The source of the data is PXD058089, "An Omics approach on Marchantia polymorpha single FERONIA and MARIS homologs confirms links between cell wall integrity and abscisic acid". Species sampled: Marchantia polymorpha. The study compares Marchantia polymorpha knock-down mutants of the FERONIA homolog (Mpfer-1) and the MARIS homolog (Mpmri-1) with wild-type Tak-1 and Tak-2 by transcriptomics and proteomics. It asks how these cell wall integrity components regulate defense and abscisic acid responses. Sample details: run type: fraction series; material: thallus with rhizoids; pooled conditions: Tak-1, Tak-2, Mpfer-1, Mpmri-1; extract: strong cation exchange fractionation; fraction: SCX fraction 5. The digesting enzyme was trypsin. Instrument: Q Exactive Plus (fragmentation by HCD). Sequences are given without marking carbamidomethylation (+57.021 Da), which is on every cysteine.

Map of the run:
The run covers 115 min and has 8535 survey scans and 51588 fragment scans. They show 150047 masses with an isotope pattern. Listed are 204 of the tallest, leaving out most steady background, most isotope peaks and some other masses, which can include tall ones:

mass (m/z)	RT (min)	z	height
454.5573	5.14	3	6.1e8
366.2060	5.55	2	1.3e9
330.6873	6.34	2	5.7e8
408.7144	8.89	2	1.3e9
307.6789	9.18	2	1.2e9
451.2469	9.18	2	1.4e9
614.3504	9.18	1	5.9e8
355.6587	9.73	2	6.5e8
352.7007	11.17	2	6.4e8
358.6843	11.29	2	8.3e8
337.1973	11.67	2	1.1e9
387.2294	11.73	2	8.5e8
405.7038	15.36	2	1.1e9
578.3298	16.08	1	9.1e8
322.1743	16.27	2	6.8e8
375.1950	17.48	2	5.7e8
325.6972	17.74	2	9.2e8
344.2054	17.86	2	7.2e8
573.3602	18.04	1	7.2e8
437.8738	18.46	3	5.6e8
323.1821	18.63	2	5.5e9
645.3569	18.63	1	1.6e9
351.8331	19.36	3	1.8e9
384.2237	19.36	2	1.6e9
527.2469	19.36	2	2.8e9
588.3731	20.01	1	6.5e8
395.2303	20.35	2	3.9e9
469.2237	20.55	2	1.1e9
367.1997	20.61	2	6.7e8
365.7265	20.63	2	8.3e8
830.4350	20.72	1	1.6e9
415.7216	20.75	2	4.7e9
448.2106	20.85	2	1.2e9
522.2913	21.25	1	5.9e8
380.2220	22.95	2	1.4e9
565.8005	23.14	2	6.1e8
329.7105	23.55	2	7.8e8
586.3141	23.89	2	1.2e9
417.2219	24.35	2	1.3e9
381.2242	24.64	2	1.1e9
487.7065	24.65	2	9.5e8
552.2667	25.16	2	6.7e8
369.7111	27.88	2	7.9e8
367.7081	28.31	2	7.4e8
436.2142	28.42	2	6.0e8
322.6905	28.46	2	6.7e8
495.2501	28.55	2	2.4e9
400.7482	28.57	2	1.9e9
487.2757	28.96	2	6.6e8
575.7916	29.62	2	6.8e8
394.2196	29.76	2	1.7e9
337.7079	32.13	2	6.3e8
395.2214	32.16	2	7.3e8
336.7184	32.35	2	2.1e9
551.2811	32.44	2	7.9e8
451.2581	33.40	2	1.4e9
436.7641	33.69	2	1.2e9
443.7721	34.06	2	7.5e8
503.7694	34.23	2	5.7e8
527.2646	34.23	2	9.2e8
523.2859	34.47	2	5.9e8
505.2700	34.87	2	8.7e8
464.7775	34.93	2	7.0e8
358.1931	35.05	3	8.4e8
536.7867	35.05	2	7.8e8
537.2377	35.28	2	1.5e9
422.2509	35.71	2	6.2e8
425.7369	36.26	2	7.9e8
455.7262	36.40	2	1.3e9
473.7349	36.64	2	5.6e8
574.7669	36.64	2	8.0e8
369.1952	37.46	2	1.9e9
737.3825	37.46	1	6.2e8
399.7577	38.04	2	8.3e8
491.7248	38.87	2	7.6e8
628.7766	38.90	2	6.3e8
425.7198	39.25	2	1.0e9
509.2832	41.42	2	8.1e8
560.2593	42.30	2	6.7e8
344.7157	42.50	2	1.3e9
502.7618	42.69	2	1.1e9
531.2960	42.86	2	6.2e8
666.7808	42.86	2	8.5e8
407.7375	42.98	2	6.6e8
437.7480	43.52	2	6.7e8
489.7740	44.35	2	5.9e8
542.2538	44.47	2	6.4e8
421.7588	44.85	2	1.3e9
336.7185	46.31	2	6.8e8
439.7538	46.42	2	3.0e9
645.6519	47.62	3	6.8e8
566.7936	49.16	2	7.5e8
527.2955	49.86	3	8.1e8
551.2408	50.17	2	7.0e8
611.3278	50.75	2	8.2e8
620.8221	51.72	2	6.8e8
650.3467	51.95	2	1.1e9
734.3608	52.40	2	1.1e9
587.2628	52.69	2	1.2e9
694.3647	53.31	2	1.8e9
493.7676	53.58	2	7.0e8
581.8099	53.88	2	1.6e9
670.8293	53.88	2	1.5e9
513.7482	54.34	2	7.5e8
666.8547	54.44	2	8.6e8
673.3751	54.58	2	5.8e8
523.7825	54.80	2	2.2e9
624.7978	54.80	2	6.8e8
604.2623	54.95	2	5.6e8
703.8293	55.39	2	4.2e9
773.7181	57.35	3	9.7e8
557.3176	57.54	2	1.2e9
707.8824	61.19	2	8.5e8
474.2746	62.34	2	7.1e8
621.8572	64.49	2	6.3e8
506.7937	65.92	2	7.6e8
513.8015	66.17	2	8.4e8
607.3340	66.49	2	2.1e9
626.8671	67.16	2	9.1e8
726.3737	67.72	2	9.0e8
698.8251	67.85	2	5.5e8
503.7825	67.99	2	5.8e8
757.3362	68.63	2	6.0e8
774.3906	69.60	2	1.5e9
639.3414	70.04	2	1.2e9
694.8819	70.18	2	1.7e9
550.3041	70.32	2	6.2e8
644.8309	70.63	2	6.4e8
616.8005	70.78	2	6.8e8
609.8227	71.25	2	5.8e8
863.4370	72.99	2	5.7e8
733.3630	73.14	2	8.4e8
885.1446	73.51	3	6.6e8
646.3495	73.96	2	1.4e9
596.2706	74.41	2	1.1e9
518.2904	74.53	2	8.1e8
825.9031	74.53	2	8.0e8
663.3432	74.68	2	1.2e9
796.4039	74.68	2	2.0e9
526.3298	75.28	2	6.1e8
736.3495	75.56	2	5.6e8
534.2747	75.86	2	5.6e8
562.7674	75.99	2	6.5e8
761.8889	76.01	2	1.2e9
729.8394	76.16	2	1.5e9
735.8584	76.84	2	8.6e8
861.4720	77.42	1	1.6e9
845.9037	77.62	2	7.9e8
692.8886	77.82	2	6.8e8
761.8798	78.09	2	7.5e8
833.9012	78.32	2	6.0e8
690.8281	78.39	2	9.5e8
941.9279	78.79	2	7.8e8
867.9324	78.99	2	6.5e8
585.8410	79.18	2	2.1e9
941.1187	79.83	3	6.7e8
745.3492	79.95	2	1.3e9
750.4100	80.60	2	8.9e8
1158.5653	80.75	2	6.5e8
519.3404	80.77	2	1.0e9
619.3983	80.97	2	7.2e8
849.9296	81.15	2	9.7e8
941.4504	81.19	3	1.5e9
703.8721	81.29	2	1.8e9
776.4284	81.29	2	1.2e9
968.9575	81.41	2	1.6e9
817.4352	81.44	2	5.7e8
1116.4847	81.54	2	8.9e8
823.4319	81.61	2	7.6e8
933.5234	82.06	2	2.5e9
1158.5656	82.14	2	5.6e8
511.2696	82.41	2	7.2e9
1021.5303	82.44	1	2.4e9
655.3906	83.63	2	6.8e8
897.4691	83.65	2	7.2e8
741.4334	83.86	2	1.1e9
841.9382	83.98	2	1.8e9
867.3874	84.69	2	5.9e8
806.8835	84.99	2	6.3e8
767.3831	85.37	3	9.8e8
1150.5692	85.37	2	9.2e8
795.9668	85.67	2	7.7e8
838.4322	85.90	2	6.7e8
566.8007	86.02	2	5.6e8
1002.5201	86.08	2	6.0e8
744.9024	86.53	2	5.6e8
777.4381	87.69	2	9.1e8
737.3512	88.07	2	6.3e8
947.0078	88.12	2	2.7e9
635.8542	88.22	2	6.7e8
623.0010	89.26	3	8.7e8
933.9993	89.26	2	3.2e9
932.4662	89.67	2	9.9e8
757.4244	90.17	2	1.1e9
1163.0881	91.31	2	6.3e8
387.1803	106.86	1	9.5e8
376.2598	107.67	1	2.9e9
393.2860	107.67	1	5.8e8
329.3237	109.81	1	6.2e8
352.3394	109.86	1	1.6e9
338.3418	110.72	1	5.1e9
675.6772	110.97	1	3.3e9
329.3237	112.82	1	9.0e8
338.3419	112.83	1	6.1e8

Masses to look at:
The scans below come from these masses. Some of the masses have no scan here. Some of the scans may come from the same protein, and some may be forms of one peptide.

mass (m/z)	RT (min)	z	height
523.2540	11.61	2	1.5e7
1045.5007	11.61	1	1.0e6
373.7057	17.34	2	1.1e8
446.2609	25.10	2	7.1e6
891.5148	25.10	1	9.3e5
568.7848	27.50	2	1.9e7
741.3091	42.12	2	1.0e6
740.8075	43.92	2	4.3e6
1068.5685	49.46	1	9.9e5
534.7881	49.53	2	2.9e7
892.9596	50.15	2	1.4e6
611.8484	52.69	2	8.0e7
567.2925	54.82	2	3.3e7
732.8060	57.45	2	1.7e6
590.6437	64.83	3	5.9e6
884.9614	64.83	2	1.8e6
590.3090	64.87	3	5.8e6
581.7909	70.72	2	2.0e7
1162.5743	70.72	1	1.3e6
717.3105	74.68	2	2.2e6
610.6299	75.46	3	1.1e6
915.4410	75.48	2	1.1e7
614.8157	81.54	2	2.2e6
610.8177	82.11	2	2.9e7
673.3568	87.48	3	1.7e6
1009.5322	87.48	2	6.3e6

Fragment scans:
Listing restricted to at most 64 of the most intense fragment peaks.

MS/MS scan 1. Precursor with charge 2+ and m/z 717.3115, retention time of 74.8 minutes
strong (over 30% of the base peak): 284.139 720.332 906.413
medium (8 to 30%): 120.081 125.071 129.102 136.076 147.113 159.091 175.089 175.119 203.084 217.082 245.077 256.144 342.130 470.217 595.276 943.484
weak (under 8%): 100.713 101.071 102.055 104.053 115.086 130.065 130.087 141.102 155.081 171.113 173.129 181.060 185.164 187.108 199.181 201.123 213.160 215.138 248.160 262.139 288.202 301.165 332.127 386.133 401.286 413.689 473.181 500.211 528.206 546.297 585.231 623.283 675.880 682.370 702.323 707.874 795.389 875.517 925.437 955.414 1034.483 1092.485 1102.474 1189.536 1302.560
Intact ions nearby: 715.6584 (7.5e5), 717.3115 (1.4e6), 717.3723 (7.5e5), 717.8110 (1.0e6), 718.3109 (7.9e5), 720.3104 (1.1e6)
Proposed peptides:
  DEPWWPSCQTK	firm, 99%
Protein: Lipoxygenase (AXG93_2381s1250, A0A176VNA9)
Assignments:
Imm-Q 101.071
Imm-E 102.055
y1-H2O 129.102
y1-NH3 130.087
y1 147.113
Imm-W 159.091
a2 217.082
b2 245.077
y2 248.160
internal PW-CO 256.144
internal PW 284.139
b3 342.130
internal PWW 470.217
internal PSCQ 473.181
a4 500.211
b4 528.206
y9²⁺ 595.276
y5 623.283
y6-H2O 702.323
y6 720.332
y7 906.413
y8 1092.485
y9 1189.536

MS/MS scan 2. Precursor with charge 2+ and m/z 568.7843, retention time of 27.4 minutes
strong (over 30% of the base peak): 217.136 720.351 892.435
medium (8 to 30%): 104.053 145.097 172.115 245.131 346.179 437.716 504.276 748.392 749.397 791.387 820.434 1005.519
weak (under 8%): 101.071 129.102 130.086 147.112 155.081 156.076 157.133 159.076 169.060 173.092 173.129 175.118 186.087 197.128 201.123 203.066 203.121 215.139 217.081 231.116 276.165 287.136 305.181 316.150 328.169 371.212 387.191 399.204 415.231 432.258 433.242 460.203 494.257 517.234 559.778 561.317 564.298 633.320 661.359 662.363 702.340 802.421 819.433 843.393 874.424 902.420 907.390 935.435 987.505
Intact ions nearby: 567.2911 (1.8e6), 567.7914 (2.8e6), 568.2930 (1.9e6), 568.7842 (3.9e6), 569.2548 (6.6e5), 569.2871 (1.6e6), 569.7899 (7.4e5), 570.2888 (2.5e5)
Proposed peptides:
  MLTASEAQSAK	firm, 99%
Protein: Lipoxygenase (AXG93_2381s1250, A0A176VNA9)
Assignments:
Imm-Q 101.071
Imm-M 104.053
y1-H2O 129.102
y1-NH3 130.086
internal TA-CO 145.097
y1 147.112
internal TA-H2O 155.081
internal AS 159.076
internal TA 173.092
internal LT-H2O 197.128
y2-NH3 201.123
internal LT 215.139
internal SE 217.081
a2 217.136
b2 245.131
internal AQS 287.136
y3 305.181
b3-H2O 328.169
b3 346.179
y8-H2O²⁺ 387.191
b4-H2O 399.204
y4-H2O 415.231
y4 433.242
y9-H2O²⁺ 437.716
y10-H2O²⁺ 494.257
y5 504.276
parent-H2O²⁺ 559.778
y6 633.320
y7-H2O 702.340
y7 720.351
y8 791.387
y9-H2O 874.424
y9 892.435
y10-H2O 987.505
y10 1005.519

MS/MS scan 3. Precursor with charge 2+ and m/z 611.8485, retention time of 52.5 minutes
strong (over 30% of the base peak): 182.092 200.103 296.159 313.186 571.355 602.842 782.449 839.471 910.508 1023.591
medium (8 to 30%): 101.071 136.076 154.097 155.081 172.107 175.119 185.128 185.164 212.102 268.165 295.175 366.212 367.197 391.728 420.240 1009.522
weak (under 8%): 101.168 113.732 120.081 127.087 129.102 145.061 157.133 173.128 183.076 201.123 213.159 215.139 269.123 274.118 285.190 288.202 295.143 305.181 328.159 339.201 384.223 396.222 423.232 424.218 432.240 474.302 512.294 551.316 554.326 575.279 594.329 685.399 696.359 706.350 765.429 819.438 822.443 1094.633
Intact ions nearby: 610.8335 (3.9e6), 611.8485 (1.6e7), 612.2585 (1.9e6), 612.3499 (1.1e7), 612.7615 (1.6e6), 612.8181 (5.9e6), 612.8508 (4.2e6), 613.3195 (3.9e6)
Proposed peptides:
  QALAGPNPSVIR	firm, 99%
Protein: Lipoxygenase (AXG93_2381s1250, A0A176VNA9)
Assignments:
a1 101.071
internal GP-CO 127.087
internal GP 155.081
internal AL-CO 157.133
a2 172.107
y1 175.119
b2-H2O 182.092
b2-NH3 183.076
internal AL 185.128
internal VI-CO 185.164
b2 200.103
internal PN 212.102
internal VI 213.159
internal GPN 269.123
a3 285.190
y2 288.202
b3-H2O 295.175
b3-NH3 296.159
b3 313.186
internal LAGP 339.201
b4-H2O 366.212
b4-NH3 367.197
b4 384.223
y7²⁺ 391.728
y8²⁺ 420.240
b5-H2O 423.232
b5-NH3 424.218
y4 474.302
y10²⁺ 512.294
y5-NH3 554.326
y5 571.355
parent-H2O²⁺ 602.842
y6 685.399
y7-NH3 765.429
y7 782.449
y8-NH3 822.443
y8 839.471
y9 910.508
y10 1023.591
y11 1094.633

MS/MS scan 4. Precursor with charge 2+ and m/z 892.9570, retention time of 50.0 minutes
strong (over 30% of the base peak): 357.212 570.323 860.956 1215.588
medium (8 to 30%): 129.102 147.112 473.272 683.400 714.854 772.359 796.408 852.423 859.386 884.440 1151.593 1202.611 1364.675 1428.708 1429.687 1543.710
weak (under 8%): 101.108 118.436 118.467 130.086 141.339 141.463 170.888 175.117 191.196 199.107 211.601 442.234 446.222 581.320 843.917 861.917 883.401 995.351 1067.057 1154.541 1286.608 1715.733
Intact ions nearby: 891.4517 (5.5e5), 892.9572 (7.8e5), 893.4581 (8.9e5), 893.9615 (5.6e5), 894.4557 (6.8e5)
Proposed peptides:
  KIDPESGM[Oxidation]EVLPPTGAK	good, 90%
Protein: Lipoxygenase (AXG93_2381s1250, A0A176VNA9)
Assignments:
a1 101.108
y1-H2O 129.102
y1-NH3 130.086
y1 147.112
internal PT 199.107
b3 357.212
y5 473.272
y6 570.323
y7 683.400
y14²⁺ 714.854
y15²⁺ 772.359
parent-CH4SO²⁺ 860.956
parent-NH3²⁺ 884.440
b11-CH4SO 1151.593
y12 1202.611
b11 1215.588
y14 1428.708
y15 1543.710

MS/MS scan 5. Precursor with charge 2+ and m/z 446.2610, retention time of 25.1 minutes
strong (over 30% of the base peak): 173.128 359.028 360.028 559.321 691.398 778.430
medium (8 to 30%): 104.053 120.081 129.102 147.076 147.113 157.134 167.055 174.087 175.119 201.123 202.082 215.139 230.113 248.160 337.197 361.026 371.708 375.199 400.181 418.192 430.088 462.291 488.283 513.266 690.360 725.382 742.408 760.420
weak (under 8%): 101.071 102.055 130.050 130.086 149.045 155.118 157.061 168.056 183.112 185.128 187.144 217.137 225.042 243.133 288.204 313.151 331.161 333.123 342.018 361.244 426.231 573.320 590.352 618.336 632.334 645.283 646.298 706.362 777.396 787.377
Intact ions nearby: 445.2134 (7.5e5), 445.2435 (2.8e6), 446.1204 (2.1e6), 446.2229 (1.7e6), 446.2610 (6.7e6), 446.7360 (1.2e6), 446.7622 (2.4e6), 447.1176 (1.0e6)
Proposed peptides:
  ISTQTITK	firm, 99%
Protein: Lipoxygenase (AXG93_2381s1250, A0A176VNA9)
Assignments:
Imm-Q 101.071
y1-H2O 129.102
y1-NH3 130.086
y1 147.113
a2 173.128
b2-H2O 183.112
b2 201.123
y2 248.160
internal TQT-H2O 313.151
internal TQT 331.161
y6-H2O²⁺ 337.197
y3 361.244
internal STQT 418.192
y4 462.291
b5-H2O 513.266
y5-NH3 573.320
y5 590.352
y6 691.398
y7-H2O 760.420
y7 778.430
Another precursor seems to contribute: NSMAIAER [z=2] - y1 175.119, b2 202.082, b3 333.123, y3 375.199, y4 488.283, y5 559.321, y6 690.360, y7 777.396

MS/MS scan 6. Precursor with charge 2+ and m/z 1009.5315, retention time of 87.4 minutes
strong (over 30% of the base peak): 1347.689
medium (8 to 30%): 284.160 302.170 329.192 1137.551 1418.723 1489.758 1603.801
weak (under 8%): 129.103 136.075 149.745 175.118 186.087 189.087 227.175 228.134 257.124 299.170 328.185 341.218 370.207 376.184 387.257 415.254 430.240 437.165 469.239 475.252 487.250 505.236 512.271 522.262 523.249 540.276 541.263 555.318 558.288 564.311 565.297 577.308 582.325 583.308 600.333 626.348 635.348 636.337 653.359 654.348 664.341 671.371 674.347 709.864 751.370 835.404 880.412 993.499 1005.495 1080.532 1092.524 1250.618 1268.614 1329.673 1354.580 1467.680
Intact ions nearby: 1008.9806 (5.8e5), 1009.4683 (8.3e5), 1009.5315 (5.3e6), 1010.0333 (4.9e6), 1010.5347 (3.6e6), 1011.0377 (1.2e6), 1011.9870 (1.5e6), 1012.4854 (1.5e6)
Proposed peptides:
  STLINAAPIGSLESSFTPGR	firm, 99%
Protein: Lipoxygenase (AXG93_2381s1250, A0A176VNA9)
Assignments:
y1 175.118
internal NA 186.087
b2 189.087
internal LI 227.175
internal IN 228.134
internal NAA 257.124
b3-H2O 284.160
internal INA 299.170
b3 302.170
y3 329.192
internal LIN 341.218
internal INAA 370.207
a4 387.257
b4 415.254
y4 430.240
b5-NH3 512.271
y5 577.308
b6-H2O 582.325
b6-NH3 583.308
b6 600.333
b7-H2O 653.359
b7-NH3 654.348
y6 664.341
b7 671.371
y13²⁺ 674.347
y14²⁺ 709.864
y7 751.370
y8 880.412
y9 993.499
y10 1080.532
y11 1137.551
y13-H2O 1329.673
y13 1347.689
y14 1418.723
y15 1489.758
y16 1603.801

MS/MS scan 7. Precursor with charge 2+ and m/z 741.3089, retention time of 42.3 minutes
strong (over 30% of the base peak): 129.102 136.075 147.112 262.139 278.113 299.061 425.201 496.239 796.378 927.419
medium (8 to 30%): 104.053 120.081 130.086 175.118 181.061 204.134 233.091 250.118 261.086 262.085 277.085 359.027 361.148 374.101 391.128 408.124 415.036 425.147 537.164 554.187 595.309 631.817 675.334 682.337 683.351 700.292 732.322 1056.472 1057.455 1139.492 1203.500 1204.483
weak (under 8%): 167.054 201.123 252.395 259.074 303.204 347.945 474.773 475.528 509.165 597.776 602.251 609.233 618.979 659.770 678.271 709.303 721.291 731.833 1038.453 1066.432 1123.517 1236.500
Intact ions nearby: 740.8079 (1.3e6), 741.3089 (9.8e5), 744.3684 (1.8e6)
Proposed peptides:
  YNM[Oxidation]EMNSVAYDK picked at isotope +1	firm, 99%
Protein: Lipoxygenase (AXG93_2381s1250, A0A176VNA9)
Assignments:
Imm-M 104.053
y1-H2O 129.102
y1-NH3 130.086
Imm-Y 136.075
y1 147.112
a2 250.118
internal M[Oxidation]E-H2O 259.074
b2-NH3 261.086
internal NM[Oxidation] 262.085
y2 262.139
internal M[Oxidation]E 277.085
b2 278.113
b3-CH4SO 361.148
internal NM[Oxidation]E 391.128
b3-NH3 408.124
b3 425.147
y3 425.201
y4 496.239
b4-NH3 537.164
b4 554.187
y5 595.309
y10²⁺ 602.251
y6 682.337
y7 796.378
y8 927.419
y9-H2O 1038.453
y9 1056.472
y10-CH4SO 1139.492
y10 1203.500

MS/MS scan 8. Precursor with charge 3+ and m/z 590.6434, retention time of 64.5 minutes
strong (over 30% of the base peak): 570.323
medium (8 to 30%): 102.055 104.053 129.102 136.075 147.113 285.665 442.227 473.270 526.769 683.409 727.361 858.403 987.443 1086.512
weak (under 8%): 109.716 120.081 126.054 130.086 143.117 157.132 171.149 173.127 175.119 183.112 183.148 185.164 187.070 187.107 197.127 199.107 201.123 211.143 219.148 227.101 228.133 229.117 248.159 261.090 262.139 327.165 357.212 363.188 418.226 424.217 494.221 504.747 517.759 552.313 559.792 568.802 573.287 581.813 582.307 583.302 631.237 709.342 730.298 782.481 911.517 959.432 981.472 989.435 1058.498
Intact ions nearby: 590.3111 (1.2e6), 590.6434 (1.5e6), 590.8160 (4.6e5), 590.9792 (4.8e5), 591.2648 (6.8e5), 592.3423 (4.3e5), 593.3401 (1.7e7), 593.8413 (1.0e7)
Proposed peptides:
  KIDPESGMEVLPPTGAK picked at isotope +1	firm, 99%
Protein: Lipoxygenase (AXG93_2381s1250, A0A176VNA9)
Assignments:
Imm-E 102.055
Imm-M 104.053
y1-H2O 129.102
y1-NH3 130.086
y1 147.113
internal LP-CO 183.148
internal PT 199.107
y2-NH3 201.123
internal LP 211.143
internal PE 227.101
y5-H2O²⁺ 228.133
internal ID 229.117
internal ME 261.090
y6²⁺ 285.665
internal PTGA 327.165
b3 357.212
internal PPTGA 424.217
y5 473.270
b9²⁺ 494.221
y6-H2O 552.313
y6 570.323
b5 583.302
internal PESGME 631.237
y7 683.409
b7 727.361
y8 782.481
b8 858.403
y9 911.517
b9 987.443
b10 1086.512

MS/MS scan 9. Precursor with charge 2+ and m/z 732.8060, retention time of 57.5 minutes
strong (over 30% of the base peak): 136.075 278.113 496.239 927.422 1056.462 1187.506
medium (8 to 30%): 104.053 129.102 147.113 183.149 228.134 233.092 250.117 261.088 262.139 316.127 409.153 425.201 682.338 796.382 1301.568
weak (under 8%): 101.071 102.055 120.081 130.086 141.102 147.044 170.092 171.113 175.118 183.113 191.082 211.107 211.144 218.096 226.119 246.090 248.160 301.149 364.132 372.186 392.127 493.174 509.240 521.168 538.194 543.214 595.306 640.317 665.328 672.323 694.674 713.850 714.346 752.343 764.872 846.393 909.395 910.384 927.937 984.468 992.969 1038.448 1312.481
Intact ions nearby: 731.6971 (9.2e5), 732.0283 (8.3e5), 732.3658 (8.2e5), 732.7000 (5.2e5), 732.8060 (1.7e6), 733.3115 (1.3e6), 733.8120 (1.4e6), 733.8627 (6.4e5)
Proposed peptides:
  YNMEMNSVAYDK	good, 90%
Protein: Lipoxygenase (AXG93_2381s1250, A0A176VNA9)
Assignments:
Imm-E 102.055
Imm-M 104.053
y1-H2O 129.102
y1-NH3 130.086
Imm-Y 136.075
y1 147.113
internal VA 171.113
internal NM-CO 218.096
internal NM 246.090
a2 250.117
b2-NH3 261.088
y2 262.139
b2 278.113
internal NSV 301.149
internal NSVA 372.186
b3-NH3 392.127
b3 409.153
y3 425.201
y4 496.239
b4-NH3 521.168
b4 538.194
y5 595.306
y6 682.338
y7 796.382
y8 927.422
y9-H2O 1038.448
y9 1056.462
y10 1187.506

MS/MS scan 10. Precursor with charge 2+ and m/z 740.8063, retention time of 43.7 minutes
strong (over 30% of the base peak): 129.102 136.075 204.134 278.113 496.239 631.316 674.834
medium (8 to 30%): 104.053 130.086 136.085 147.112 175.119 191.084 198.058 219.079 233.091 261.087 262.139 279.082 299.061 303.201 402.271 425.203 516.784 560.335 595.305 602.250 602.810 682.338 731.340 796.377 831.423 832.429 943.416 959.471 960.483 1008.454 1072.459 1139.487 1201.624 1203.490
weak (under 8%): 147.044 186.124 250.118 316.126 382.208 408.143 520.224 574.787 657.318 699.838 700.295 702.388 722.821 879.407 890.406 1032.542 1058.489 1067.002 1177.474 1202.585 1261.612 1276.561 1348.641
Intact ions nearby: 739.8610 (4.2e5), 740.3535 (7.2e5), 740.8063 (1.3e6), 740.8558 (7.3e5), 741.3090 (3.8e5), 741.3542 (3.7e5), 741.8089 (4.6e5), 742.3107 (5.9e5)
Against scan 9, this peptide measures about 16.00 Da heavier. The peaks in common include that scan's b2, y1, y2, y3, y4, y5, y6 and y7. Moved by the same mass: that scan's y8 to 943.416, y9 to 1072.459, y10 to 1203.490.
Proposed peptides:
  YNMEM[Oxidation]NSVAYDK	firm, 99%
Protein: Lipoxygenase (AXG93_2381s1250, A0A176VNA9)
Assignments:
Imm-M 104.053
y1-H2O 129.102
y1-NH3 130.086
Imm-Y 136.075
y1 147.112
a2 250.118
b2-NH3 261.087
y2 262.139
b2 278.113
y3 425.203
y4 496.239
y5 595.305
y10²⁺ 602.250
y6 682.338
y7 796.377
y8 943.416
y9-CH4SO 1008.454
y9 1072.459
y10 1203.490

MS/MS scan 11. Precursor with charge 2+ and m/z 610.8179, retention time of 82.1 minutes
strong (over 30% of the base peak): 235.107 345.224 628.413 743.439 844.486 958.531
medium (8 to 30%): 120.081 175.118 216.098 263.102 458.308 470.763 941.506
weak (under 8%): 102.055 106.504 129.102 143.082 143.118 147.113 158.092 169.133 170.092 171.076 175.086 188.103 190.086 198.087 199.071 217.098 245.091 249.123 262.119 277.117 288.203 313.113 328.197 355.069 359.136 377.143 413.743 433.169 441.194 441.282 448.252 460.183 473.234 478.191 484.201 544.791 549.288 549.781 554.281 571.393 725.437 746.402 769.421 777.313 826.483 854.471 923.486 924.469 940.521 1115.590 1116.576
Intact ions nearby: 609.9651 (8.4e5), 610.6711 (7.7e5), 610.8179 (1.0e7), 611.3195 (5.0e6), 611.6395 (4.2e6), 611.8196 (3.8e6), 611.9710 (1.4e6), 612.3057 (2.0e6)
Proposed peptides:
  DFNTDGLIGLR	firm, 99%
Protein: Lipoxygenase (AXG93_2381s1250, A0A176VNA9)
Assignments:
Imm-F 120.081
y1-NH3 158.092
y1 175.118
internal NT-CO 188.103
internal NT-H2O 198.087
internal NT 216.098
a2 235.107
b2-H2O 245.091
internal FN 262.119
b2 263.102
y2 288.203
y3-NH3 328.197
y3 345.224
b3-H2O 359.136
b3 377.143
y8-H2O²⁺ 413.743
y4-NH3 441.282
y4 458.308
b4-H2O 460.183
y9-H2O²⁺ 470.763
b4 478.191
y10-NH3²⁺ 544.791
y5 571.393
y6 628.413
y7 743.439
y8-H2O 826.483
y8 844.486
y9-H2O 940.521
y9-NH3 941.506
y9 958.531

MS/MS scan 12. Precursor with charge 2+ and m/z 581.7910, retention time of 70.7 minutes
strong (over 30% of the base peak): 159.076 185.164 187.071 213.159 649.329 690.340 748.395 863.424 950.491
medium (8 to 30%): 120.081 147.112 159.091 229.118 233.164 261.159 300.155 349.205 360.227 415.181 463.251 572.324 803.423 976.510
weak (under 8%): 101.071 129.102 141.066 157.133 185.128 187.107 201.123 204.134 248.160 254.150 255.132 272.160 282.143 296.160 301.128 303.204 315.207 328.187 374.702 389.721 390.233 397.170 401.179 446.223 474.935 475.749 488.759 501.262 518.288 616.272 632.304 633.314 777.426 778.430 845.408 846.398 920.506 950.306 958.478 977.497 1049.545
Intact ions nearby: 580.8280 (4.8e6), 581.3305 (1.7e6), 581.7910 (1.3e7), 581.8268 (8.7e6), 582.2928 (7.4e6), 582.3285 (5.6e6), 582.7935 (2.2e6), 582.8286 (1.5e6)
Proposed peptides:
  DALDVWNTTK	firm, 99%
Protein: Lipoxygenase (AXG93_2381s1250, A0A176VNA9)
Assignments:
y1-H2O 129.102
y1 147.112
internal AL-CO 157.133
a2 159.076
Imm-W 159.091
internal AL 185.128
b2 187.071
internal LD-CO 201.123
internal LD 229.118
y2 248.160
a3 272.160
b3-H2O 282.143
b3 300.155
internal WN 301.128
internal LDV 328.187
y3 349.205
y6²⁺ 374.702
b4-H2O 397.170
internal DVW 401.179
b4 415.181
y4-NH3 446.223
y4 463.251
y8²⁺ 488.759
y5-NH3 632.304
y5 649.329
y6 748.395
y7-H2O 845.408
y7-NH3 846.398
y7 863.424
y8 976.510

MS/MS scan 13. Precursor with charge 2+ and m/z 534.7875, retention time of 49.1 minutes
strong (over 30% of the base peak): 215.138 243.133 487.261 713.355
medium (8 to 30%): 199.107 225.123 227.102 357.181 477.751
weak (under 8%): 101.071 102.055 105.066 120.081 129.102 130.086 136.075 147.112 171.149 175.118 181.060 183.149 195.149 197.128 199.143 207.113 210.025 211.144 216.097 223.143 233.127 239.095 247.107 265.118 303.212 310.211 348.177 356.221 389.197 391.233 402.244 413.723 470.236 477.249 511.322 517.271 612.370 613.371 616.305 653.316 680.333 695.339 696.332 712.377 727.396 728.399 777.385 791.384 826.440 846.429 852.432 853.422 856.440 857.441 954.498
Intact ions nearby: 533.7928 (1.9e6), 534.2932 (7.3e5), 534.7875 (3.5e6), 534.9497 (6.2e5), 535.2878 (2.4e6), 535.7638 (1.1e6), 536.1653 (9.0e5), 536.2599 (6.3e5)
Proposed peptides:
  ELIPEPNTR	good, 90%
Protein: Lipoxygenase (AXG93_2381s1250, A0A176VNA9)
Assignments:
a1 102.055
y1 175.118
internal PE-CO 199.107
a2 215.138
internal NT 216.097
b2-H2O 225.123
internal PE 227.102
b2 243.133
y6-H2O²⁺ 348.177
b3 356.221
y6²⁺ 357.181
y7²⁺ 413.723
y4-NH3 470.236
y4 487.261
y5 616.305
y6-H2O 695.339
y6-NH3 696.332
y6 713.355
y7 826.440
Another precursor seems to contribute: LPEDTPPGLK [z=2] - y1 147.112, b2 211.144, y5 511.322, y6 612.370, b6 653.316, y7 727.396, y8 856.440

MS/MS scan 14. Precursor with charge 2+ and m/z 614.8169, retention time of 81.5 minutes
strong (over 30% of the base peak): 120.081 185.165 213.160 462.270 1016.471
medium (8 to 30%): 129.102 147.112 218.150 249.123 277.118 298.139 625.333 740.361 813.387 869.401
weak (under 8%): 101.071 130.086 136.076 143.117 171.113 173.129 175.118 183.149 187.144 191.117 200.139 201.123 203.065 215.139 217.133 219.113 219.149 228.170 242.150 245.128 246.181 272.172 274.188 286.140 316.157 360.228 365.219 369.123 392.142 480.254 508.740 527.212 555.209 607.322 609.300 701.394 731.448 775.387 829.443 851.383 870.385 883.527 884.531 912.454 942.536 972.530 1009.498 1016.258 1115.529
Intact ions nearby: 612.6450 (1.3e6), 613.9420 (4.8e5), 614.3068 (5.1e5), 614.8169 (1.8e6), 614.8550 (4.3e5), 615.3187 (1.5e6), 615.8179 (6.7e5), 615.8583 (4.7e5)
Proposed peptides:
  LVFEDYPFAK	firm, 99%
Protein: Lipoxygenase (AXG93_2381s1250, A0A176VNA9)
Assignments:
Imm-F 120.081
y1-H2O 129.102
y1-NH3 130.086
Imm-Y 136.076
y1 147.112
a2 185.165
internal FA-CO 191.117
y2-H2O 200.139
y2-NH3 201.123
b2 213.160
internal PF-CO 217.133
y2 218.150
internal FA 219.113
internal PF 245.128
internal FE-CO 249.123
internal FE 277.118
b3 360.228
y3 365.219
internal FED 392.142
y4 462.270
y8²⁺ 508.740
internal FEDY 555.209
y5 625.333
y6 740.361
y7 869.401
y8 1016.471
y9 1115.529

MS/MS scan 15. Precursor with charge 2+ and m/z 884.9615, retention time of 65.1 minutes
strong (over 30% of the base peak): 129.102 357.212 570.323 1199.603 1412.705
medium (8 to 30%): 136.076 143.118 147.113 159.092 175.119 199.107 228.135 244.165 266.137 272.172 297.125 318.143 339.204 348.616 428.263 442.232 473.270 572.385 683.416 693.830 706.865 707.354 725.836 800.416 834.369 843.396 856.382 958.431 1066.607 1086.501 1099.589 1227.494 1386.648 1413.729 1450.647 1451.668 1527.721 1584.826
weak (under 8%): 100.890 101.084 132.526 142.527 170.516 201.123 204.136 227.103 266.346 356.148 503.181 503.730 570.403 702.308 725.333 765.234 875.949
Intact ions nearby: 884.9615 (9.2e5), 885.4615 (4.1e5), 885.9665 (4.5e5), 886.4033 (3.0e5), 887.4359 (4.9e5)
Relative to scan 4, the neutral mass is about 15.99 Da lighter. Recurring here: that scan's b3, y1, y5, y6 and y7. Shifted by that mass, divided by the ion's charge: scan 4's b11 to 1199.603, y14 to 1412.705, y14²⁺ to 706.865, y15 to 1527.721.
Proposed peptides:
  KIDPESGMEVLPPTGAK	good, 90%
Protein: Lipoxygenase (AXG93_2381s1250, A0A176VNA9)
Assignments:
y1-H2O 129.102
y1 147.113
y2-NH3 201.123
b3-H2O 339.204
b3 357.212
y5 473.270
y6 570.323
y7 683.416
y14²⁺ 706.865
parent-H2O²⁺ 875.949
b10 1086.501
y11 1099.589
b11 1199.603
y14 1412.705
y15 1527.721

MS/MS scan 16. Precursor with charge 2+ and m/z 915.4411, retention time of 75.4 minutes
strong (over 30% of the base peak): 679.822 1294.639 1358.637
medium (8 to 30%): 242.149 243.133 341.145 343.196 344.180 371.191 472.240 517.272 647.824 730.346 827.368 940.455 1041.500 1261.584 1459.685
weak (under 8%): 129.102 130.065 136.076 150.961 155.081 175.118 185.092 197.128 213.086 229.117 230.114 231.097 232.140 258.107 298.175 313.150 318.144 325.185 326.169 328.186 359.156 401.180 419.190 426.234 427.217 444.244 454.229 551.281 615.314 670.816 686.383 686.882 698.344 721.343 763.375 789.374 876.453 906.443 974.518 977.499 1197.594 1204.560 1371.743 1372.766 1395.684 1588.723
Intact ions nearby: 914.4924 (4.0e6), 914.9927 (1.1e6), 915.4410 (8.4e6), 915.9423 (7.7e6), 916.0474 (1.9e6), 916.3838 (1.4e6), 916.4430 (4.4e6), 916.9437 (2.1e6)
Proposed peptides:
  GALETPGYTLM[Oxidation]YPTSGR	firm, 99%
Protein: Lipoxygenase (AXG93_2381s1250, A0A176VNA9)
Assignments:
Imm-Y 136.076
internal PG 155.081
y1 175.118
internal ET-H2O 213.086
internal ET 231.097
y2 232.140
b3 242.149
internal LE 243.133
internal PGY 318.144
internal LET-H2O 326.169
a4 343.196
internal LET 344.180
b4 371.191
internal TPGY 419.190
a5 444.244
b5-H2O 454.229
b5 472.240
y5 517.272
b6-H2O 551.281
y12-CH4SO²⁺ 647.824
y12-H2O²⁺ 670.816
y12²⁺ 679.822
y13-CH4SO²⁺ 698.344
y13-H2O²⁺ 721.343
y13²⁺ 730.346
y7-CH4SO 763.375
b8 789.374
y7 827.368
y8-CH4SO 876.453
y8 940.455
y9-CH4SO 977.499
y9 1041.500
y11-CH4SO 1197.594
y10 1204.560
y11 1261.584
y12-CH4SO 1294.639
y12 1358.637
y13-CH4SO 1395.684
y13 1459.685
y14 1588.723

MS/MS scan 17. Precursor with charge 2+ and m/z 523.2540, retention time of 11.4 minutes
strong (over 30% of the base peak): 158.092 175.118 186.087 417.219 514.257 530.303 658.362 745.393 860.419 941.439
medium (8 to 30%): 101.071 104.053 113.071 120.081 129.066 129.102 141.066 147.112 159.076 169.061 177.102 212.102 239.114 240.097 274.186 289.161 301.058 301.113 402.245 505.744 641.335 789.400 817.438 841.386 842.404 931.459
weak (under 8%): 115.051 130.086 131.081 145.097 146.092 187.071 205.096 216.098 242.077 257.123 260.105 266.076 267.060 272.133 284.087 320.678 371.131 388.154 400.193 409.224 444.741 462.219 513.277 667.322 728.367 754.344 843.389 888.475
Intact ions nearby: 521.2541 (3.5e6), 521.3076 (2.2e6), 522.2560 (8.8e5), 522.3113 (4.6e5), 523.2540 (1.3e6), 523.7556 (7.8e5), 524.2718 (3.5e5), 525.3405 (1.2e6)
Proposed peptides:
  NADSQLQNR	firm, 99%
Protein: Lipoxygenase (AXG93_2381s1250, A0A176VNA9)
Assignments:
Imm-Q 101.071
a2 158.092
internal AD-CO 159.076
b2-NH3 169.061
y1 175.118
b2 186.087
internal AD 187.071
internal SQ 216.098
y2-NH3 272.133
b3-NH3 284.087
y2 289.161
b3 301.113
y3-NH3 400.193
y3 417.219
y4-NH3 513.277
y4 530.303
y5-NH3 641.335
y5 658.362
y6-NH3 728.367
y6 745.393
y7-H2O 842.404
y7-NH3 843.389
y7 860.419
y8 931.459

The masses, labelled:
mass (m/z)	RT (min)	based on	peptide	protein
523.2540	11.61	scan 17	NADSQLQNR	Lipoxygenase (A0A176VNA9)
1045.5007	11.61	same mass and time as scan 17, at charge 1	NADSQLQNR	Lipoxygenase (A0A176VNA9)
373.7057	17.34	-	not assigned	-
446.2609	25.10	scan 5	ISTQTITK	Lipoxygenase (A0A176VNA9)
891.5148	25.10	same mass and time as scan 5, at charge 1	ISTQTITK	Lipoxygenase (A0A176VNA9)
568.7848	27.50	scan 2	MLTASEAQSAK	Lipoxygenase (A0A176VNA9)
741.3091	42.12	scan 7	YNM[Oxidation]EMNSVAYDK picked at isotope +1	Lipoxygenase (A0A176VNA9)
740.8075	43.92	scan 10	YNMEM[Oxidation]NSVAYDK	Lipoxygenase (A0A176VNA9)
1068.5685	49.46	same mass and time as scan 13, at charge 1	ELIPEPNTR	Lipoxygenase (A0A176VNA9)
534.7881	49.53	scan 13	ELIPEPNTR	Lipoxygenase (A0A176VNA9)
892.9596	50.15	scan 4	KIDPESGM[Oxidation]EVLPPTGAK	Lipoxygenase (A0A176VNA9)
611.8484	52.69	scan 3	QALAGPNPSVIR	Lipoxygenase (A0A176VNA9)
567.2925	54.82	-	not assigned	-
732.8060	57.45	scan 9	YNMEMNSVAYDK	Lipoxygenase (A0A176VNA9)
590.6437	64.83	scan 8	KIDPESGMEVLPPTGAK picked at isotope +1	Lipoxygenase (A0A176VNA9)
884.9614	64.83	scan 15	KIDPESGMEVLPPTGAK	Lipoxygenase (A0A176VNA9)
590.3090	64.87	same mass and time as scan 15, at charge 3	KIDPESGMEVLPPTGAK	Lipoxygenase (A0A176VNA9)
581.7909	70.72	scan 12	DALDVWNTTK	Lipoxygenase (A0A176VNA9)
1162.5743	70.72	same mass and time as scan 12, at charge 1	DALDVWNTTK	Lipoxygenase (A0A176VNA9)
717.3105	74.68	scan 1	DEPWWPSCQTK	Lipoxygenase (A0A176VNA9)
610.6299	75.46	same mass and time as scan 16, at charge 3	GALETPGYTLM[Oxidation]YPTSGR	Lipoxygenase (A0A176VNA9)
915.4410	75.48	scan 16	GALETPGYTLM[Oxidation]YPTSGR	Lipoxygenase (A0A176VNA9)
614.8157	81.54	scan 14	LVFEDYPFAK	Lipoxygenase (A0A176VNA9)
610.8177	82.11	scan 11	DFNTDGLIGLR	Lipoxygenase (A0A176VNA9)
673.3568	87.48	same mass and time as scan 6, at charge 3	STLINAAPIGSLESSFTPGR	Lipoxygenase (A0A176VNA9)
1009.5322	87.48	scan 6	STLINAAPIGSLESSFTPGR	Lipoxygenase (A0A176VNA9)

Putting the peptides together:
- Scans 1, 2, 3, 4, 5, 6, 7, 8, 9, 10, 11, 12, 13, 14, 15, 16 and 17: 13 peptides of Lipoxygenase (AXG93_2381s1250, A0A176VNA9). These scans cover residues 315-331, 347-357, 455-466, 502-512, 530-537, 658-689, 720-739, 779-789, 829-837, 916-924 and 926-942 of its 955 residues.